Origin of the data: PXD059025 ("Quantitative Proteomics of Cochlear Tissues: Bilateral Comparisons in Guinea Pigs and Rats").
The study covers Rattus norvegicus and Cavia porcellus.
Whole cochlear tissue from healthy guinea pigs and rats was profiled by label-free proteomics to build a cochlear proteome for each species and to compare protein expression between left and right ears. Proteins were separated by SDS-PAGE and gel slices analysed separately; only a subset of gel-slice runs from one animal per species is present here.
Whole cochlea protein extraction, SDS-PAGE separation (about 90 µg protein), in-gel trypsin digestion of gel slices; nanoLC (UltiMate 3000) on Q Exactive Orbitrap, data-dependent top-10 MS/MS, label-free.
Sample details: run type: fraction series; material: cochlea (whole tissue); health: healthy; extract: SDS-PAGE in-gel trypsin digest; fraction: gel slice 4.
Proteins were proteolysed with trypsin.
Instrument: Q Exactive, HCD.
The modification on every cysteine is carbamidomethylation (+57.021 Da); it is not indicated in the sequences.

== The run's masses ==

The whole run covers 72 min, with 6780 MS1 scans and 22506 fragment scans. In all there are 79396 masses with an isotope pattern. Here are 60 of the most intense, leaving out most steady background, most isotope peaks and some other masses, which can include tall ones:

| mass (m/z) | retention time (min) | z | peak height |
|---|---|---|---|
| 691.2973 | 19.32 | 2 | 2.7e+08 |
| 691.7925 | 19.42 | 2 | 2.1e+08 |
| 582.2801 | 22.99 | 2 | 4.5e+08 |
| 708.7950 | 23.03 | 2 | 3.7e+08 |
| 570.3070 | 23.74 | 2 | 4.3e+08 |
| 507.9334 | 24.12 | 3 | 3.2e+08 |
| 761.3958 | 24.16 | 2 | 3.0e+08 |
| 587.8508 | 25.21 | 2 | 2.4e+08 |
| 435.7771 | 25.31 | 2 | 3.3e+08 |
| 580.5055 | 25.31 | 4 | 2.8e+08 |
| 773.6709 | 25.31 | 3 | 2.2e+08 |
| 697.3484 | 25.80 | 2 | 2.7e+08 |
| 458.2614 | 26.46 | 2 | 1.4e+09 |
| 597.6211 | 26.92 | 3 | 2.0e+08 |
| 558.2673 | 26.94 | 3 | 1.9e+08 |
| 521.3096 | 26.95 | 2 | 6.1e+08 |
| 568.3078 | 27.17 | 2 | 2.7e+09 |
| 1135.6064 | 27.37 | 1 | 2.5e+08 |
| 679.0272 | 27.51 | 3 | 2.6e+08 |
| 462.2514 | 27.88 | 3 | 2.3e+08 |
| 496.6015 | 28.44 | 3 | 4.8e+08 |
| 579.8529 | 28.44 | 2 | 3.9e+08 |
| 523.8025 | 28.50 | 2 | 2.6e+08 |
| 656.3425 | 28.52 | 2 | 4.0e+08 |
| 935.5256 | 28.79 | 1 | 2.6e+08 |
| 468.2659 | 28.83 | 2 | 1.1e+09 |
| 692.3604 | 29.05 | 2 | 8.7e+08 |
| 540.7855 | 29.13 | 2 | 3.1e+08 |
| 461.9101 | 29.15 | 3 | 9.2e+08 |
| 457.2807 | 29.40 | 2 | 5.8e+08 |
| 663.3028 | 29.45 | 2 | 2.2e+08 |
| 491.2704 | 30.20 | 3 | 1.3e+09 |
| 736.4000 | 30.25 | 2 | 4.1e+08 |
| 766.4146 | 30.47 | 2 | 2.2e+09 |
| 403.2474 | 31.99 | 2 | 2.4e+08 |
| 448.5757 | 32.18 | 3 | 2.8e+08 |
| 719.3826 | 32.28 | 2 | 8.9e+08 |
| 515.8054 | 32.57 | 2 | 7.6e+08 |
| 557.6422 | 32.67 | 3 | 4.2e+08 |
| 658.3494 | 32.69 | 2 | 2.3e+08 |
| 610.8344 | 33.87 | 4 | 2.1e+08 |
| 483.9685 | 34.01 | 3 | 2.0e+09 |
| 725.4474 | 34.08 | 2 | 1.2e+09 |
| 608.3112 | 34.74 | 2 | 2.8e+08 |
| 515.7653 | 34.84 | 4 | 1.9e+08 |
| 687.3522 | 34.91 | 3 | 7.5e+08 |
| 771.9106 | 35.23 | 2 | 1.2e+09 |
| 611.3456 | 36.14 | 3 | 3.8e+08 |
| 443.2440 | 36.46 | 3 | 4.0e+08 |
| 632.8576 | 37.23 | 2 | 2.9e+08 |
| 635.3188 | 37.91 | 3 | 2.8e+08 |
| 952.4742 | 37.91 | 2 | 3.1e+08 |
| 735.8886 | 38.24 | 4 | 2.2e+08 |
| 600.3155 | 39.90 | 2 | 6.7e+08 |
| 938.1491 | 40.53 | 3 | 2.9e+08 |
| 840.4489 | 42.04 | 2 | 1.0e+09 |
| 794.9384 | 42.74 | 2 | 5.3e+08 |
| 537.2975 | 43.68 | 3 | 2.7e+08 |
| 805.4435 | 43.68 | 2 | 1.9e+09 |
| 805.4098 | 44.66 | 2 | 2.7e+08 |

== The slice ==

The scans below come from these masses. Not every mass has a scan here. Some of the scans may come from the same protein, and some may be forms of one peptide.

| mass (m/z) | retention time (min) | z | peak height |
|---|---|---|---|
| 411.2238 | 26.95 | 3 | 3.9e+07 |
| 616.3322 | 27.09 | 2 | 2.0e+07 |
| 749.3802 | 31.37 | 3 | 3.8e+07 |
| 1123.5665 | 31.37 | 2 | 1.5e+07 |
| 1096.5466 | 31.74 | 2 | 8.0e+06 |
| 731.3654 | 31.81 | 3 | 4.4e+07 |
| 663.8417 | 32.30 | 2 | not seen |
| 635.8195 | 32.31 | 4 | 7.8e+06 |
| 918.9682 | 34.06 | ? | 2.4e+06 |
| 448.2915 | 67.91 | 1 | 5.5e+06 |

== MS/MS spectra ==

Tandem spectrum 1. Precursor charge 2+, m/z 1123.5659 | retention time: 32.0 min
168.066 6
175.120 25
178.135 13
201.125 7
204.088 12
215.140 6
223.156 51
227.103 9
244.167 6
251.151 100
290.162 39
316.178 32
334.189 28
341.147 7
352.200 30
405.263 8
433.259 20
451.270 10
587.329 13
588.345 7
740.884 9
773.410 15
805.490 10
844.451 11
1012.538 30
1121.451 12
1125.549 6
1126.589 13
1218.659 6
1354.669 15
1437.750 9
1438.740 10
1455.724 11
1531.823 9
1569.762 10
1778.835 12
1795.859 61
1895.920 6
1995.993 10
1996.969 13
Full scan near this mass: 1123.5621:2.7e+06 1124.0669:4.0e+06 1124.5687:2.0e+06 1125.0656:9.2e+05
Candidate peptides: {"HLTVPENTGGNNPAAWANNLR": "99%"}
Assignments: y1 175.12, internal-TV 201.13, internal-LT 215.14, a2 223.16, internal-PE 227.10, b2 251.15, b3-H2O 334.19, internal-PEN 341.15, b3 352.20, b4-H2O 433.26, b4 451.27, y5 587.33, y6 773.41, y7 844.45, y9 1012.54, y10 1126.59, y13 1354.67, y14 1455.72, y15 1569.76, y17-NH3 1778.84, y17 1795.86, y19 1995.99

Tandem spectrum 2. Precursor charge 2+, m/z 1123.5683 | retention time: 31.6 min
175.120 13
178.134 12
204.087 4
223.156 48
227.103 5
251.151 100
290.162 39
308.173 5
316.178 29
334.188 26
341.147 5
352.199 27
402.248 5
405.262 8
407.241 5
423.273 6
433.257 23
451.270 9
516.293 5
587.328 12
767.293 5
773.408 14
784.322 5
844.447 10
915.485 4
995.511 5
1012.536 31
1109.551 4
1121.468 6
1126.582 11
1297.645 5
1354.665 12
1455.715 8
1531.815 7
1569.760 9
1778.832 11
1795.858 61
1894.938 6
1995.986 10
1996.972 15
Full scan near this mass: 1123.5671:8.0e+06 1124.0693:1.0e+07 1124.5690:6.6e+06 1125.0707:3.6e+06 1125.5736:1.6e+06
The same precursor as scan 1 and at about the same time. Shared peaks include scan 1's y7, y9, y10, y13, y14, y15, y17 and y19.
Candidate peptides: {"HLTVPENTGGNNPAAWANNLR": "99%"}
Assignments: y1 175.12, a2 223.16, internal-PE 227.10, b2 251.15, b3-H2O 334.19, internal-PEN 341.15, b3 352.20, y3 402.25, a4 423.27, b4-H2O 433.26, b4 451.27, y4 516.29, y5 587.33, y6 773.41, y7 844.45, y8 915.49, y9-NH3 995.51, y9 1012.54, y10-NH3 1109.55, y10 1126.58, y12 1297.65, y13 1354.67, y14 1455.72, y15 1569.76, y17-NH3 1778.83, y17 1795.86, y18 1894.94, y19 1995.99

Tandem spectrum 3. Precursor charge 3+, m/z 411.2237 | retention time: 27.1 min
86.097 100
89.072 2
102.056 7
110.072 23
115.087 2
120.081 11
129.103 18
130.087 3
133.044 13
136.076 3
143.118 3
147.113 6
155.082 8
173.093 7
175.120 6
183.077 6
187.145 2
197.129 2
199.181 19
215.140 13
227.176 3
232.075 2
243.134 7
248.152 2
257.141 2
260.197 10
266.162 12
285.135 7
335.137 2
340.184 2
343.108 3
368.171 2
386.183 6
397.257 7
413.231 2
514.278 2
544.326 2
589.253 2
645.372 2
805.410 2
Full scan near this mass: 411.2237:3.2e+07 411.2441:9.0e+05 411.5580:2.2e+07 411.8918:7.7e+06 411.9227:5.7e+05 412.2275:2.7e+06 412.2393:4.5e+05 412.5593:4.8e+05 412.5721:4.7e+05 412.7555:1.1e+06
Candidate peptides: {"LLEACTFHKL": "99%"}
Assignments: immonium L/I 86.10, immonium E 102.06, immonium H 110.07, immonium F 120.08, immonium C(cam) 133.04, a2 199.18, internal-LE-CO 215.14, b2 227.18, internal-AC 232.08, internal-LE 243.13, internal-FH-CO 257.14, y2 260.20, internal-HK 266.16, internal-FH 285.14, internal-TFH-H2O 368.17, internal-TFH 386.18, y3 397.26, internal-FHK 413.23, internal-TFHK 514.28, y4 544.33, y5 645.37, y6 805.41

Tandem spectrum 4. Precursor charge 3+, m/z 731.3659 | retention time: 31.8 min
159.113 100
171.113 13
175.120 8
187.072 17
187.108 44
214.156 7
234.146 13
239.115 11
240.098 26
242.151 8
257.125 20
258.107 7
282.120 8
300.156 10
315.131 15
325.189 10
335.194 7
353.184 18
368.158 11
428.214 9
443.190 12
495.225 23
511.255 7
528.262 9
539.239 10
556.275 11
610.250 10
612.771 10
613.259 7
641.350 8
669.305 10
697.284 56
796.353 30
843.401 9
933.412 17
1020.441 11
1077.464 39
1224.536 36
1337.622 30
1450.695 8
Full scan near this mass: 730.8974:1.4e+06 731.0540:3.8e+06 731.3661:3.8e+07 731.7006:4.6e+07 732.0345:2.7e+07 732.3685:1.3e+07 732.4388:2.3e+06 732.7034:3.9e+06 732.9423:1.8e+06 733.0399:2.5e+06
Candidate peptides: {"SVLGEQQILFGSHVSDCTSK": "99%"}
Assignments: a2 159.11, internal-LG 171.11, internal-GE 187.07, b2 187.11, internal-QI-CO 214.16, y2 234.15, internal-QI 242.15, internal-QQ 257.13, internal-GSH 282.12, internal-LGE 300.16, internal-GEQ 315.13, y3 335.19, internal-LGEQ 428.21, internal-GEQQ 443.19, y4 495.23, y10++ 539.24, y5 610.25, y11++ 612.77, y6 697.28, y7 796.35, y8 933.41, y9 1020.44, y10 1077.46, y11 1224.54, y12 1337.62, y13 1450.70

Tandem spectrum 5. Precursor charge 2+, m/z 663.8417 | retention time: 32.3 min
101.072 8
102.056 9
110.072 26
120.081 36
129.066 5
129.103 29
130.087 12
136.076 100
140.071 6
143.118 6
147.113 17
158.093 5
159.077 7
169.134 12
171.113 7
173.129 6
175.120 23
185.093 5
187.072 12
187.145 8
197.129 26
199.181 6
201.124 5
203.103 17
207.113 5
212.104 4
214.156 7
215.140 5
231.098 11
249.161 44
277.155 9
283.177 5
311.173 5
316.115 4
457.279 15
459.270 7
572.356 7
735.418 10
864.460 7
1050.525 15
Candidate peptides: {"YLGEEYINAVR": "99%"}
Assignments: immonium E 102.06, immonium Y 136.08, internal-LG-CO 143.12, y1-NH3 158.09, internal-GE-CO 159.08, internal-LG 171.11, y1 175.12, internal-GE 187.07, a2 249.16, b2 277.16, internal-GEE 316.12, y4 459.27, y5 572.36, y6 735.42, y7 864.46, y9 1050.53

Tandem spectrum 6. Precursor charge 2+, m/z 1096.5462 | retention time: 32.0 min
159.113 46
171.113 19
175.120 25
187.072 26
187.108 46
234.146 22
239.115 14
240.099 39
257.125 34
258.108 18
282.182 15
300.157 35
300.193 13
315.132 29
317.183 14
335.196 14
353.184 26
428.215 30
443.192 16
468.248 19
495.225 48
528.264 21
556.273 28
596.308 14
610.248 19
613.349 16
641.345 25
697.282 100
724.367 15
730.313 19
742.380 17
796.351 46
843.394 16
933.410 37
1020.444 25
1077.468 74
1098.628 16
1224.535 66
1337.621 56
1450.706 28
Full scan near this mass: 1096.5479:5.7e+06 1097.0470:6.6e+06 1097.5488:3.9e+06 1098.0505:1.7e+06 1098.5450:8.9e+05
Same neutral mass as scan 4, in a different charge state and at about the same time. The peaks in common include scan 4's y6, y7, y8, y9, y10, y11, y12 and y13.
Candidate peptides: {"SVLGEQQILFGSHVSDCTSK": "99%"}
Assignments: a2 159.11, internal-LG 171.11, internal-GE 187.07, b2 187.11, y2 234.15, internal-EQ-H2O 240.10, internal-QQ 257.13, internal-EQ 258.11, b3-H2O 282.18, internal-LGE 300.16, b3 300.19, internal-GEQ 315.13, y3-H2O 317.18, y3 335.20, internal-LGEQ 428.22, internal-GEQQ 443.19, b5-H2O 468.25, y4 495.23, b6-H2O 596.31, y5 610.25, y6 697.28, b7-H2O 724.37, b7 742.38, y7 796.35, y8 933.41, y9 1020.44, y10 1077.47, y11 1224.54, y12 1337.62, y13 1450.71

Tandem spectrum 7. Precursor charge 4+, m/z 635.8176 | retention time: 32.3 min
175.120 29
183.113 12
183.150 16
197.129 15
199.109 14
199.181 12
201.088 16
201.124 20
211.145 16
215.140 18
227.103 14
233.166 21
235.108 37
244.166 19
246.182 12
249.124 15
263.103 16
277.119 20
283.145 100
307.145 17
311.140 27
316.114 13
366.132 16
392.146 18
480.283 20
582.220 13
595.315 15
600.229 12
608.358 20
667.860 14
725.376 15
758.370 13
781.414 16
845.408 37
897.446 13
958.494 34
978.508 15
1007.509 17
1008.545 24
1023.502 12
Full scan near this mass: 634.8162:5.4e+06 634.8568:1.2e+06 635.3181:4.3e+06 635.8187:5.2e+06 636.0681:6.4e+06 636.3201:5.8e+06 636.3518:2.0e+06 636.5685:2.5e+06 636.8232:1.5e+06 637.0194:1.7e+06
Candidate peptides: {"AEDFELLCLDGTRQPVEEYKK": "60%"}
Assignments: b2 201.09, b3 316.11, y11++ 667.86, y12++ 725.38
Probably co-isolated: YFLSYDYAVK [z=2] - y2 246.18, b2 311.14, y4 480.28, y6 758.37, y7 845.41, y8 958.49

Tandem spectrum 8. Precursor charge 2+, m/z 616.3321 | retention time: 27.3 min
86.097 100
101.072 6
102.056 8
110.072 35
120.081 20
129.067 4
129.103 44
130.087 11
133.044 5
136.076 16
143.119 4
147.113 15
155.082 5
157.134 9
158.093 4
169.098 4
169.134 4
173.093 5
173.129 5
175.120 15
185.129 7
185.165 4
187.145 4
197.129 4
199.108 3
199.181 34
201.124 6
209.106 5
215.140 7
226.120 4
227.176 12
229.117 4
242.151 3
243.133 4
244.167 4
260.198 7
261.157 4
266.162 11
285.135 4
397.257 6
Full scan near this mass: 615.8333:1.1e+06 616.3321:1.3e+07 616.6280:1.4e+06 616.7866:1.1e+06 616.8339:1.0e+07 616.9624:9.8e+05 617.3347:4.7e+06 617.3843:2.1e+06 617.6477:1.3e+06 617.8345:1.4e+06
The same neutral mass as scan 3, in a different charge state and at about the same time. Shared peaks include scan 3's b2, y2 and y3.
Candidate peptides: {"LLEACTFHKL": "90%"}
Assignments: immonium L/I 86.10, immonium E 102.06, immonium H 110.07, immonium F 120.08, immonium C(cam) 133.04, a2 199.18, internal-LE-CO 215.14, b2 227.18, internal-LE 243.13, y2 260.20, internal-HK 266.16, internal-FH 285.14, y3 397.26

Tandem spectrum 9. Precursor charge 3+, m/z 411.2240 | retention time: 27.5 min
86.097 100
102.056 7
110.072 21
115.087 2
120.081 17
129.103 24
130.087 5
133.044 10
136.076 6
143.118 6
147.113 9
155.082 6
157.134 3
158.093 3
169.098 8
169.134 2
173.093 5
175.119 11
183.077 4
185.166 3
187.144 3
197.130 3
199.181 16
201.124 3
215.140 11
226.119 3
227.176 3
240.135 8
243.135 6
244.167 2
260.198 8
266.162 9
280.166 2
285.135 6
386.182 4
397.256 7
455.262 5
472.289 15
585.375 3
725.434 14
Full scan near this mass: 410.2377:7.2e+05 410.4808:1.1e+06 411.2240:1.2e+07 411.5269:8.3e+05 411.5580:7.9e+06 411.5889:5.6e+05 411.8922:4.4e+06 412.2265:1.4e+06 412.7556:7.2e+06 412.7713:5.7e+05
The same neutral mass as scan 8, in a different charge state and at about the same time. Recurring here: that scan's b2, y2 and y3.
Candidate peptides: {"LLEACTFHKL": "90%"}
Assignments: immonium L/I 86.10, immonium E 102.06, immonium H 110.07, immonium F 120.08, immonium C(cam) 133.04, a2 199.18, internal-LE-CO 215.14, b2 227.18, internal-LE 243.14, y2 260.20, internal-HK 266.16, internal-FH 285.14, internal-TFH 386.18, y3 397.26

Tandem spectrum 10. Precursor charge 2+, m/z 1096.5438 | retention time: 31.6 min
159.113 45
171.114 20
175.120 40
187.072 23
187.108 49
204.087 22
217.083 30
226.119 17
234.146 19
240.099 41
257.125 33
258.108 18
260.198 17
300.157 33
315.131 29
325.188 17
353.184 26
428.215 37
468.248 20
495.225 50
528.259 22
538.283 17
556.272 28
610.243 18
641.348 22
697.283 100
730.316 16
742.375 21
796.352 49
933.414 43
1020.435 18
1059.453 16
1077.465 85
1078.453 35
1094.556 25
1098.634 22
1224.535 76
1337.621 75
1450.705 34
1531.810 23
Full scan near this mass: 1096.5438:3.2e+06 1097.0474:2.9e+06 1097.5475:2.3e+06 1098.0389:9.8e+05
Same neutral mass as scan 4, at another charge and at about the same time. The peaks in common include scan 4's y4, y6, y7, y8, y10, y11, y12 and y13.
Candidate peptides: {"SVLGEQQILFGSHVSDCTSK": "99%"}
Assignments: a2 159.11, internal-LG 171.11, internal-GE 187.07, b2 187.11, y2 234.15, internal-EQ-H2O 240.10, internal-QQ 257.13, internal-EQ 258.11, internal-LGE 300.16, internal-GEQ 315.13, internal-LGEQ 428.22, b5-H2O 468.25, y4 495.23, y6 697.28, b7 742.38, y7 796.35, y8 933.41, y10-H2O 1059.45, y10 1077.47, y11 1224.54, y12 1337.62, y13 1450.71

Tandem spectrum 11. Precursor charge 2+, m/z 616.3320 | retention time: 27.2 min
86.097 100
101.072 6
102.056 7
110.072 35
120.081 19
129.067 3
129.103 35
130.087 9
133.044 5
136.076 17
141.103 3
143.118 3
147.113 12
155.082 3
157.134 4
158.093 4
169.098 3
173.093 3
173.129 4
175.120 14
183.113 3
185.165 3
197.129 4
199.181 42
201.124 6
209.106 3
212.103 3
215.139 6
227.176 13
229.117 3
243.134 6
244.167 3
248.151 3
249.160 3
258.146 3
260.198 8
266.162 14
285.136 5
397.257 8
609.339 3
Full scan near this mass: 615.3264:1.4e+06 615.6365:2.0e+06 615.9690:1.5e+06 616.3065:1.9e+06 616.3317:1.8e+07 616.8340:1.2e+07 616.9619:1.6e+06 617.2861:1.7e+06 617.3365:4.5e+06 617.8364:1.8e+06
The same neutral mass as scan 3, in a different charge state and at about the same time. Shared peaks include that scan's b2, y2 and y3.
Candidate peptides: {"LLEACTFHKL": "90%"}
Assignments: immonium L/I 86.10, immonium E 102.06, immonium H 110.07, immonium F 120.08, immonium C(cam) 133.04, a2 199.18, internal-LE-CO 215.14, b2 227.18, internal-LE 243.13, y2 260.20, internal-HK 266.16, internal-FH 285.14, y3 397.26

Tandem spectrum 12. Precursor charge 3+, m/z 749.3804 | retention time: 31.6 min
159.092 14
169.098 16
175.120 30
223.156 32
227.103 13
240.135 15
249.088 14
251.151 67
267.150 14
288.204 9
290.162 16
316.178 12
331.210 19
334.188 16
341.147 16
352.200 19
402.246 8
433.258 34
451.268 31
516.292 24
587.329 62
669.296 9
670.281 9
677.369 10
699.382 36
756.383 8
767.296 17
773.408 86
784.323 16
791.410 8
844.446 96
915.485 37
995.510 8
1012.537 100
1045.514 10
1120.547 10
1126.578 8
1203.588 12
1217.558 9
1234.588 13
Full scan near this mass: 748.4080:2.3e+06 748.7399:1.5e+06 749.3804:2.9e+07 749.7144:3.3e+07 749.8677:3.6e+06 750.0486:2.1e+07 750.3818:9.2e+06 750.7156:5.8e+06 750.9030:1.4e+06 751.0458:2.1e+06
Same neutral mass as scan 1, at another charge and at about the same time. The peaks in common include that scan's b3, b4, y1, y5, y6, y7, y9 and y10.
Candidate peptides: {"HLTVPENTGGNNPAAWANNLR": "99%"}
Assignments: immonium W 159.09, internal-PA 169.10, y1 175.12, a2 223.16, internal-PE 227.10, internal-PAA 240.14, b2 251.15, y2 288.20, b3-H2O 334.19, internal-PEN 341.15, b3 352.20, y3 402.25, b4-H2O 433.26, b4 451.27, y4 516.29, y5 587.33, b6 677.37, y6-NH3 756.38, y6 773.41, b7 791.41, y7 844.45, y8 915.49, y9-NH3 995.51, y9 1012.54, b11 1120.55, y10 1126.58, b12-NH3 1217.56, b12 1234.59

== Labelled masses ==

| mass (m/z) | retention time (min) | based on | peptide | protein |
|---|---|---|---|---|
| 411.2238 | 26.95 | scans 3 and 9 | LLEACTFHKL | Transferrin-like domain-containing protein (H0UWJ0) |
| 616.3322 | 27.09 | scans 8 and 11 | LLEACTFHKL | Transferrin-like domain-containing protein (H0UWJ0) |
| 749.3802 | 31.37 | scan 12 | HLTVPENTGGNNPAAWANNLR | Transferrin-like domain-containing protein (H0UWJ0) |
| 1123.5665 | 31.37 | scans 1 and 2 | HLTVPENTGGNNPAAWANNLR | Transferrin-like domain-containing protein (H0UWJ0) |
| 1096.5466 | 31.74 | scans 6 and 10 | SVLGEQQILFGSHVSDCTSK | Transferrin-like domain-containing protein (H0UWJ0) |
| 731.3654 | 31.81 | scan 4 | SVLGEQQILFGSHVSDCTSK | Transferrin-like domain-containing protein (H0UWJ0) |
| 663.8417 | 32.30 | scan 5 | YLGEEYINAVR | Transferrin-like domain-containing protein (H0UWJ0) |
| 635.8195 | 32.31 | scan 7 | AEDFELLCLDGTRQPVEEYKK (uncertain) | Transferrin-like domain-containing protein (H0UWJ0), if the peptide is right |
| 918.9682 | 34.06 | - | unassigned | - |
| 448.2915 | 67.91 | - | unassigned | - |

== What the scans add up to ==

- Scans 1, 2, 3, 4, 5, 6, 8, 9, 10, 11 and 12: 4 peptides of Transferrin-like domain-containing protein (Tf, H0UWJ0). These scans cover residues 552-572, 616-635, 667-677 and 687-696 of its 696 residues. Scan 7 may belong here too.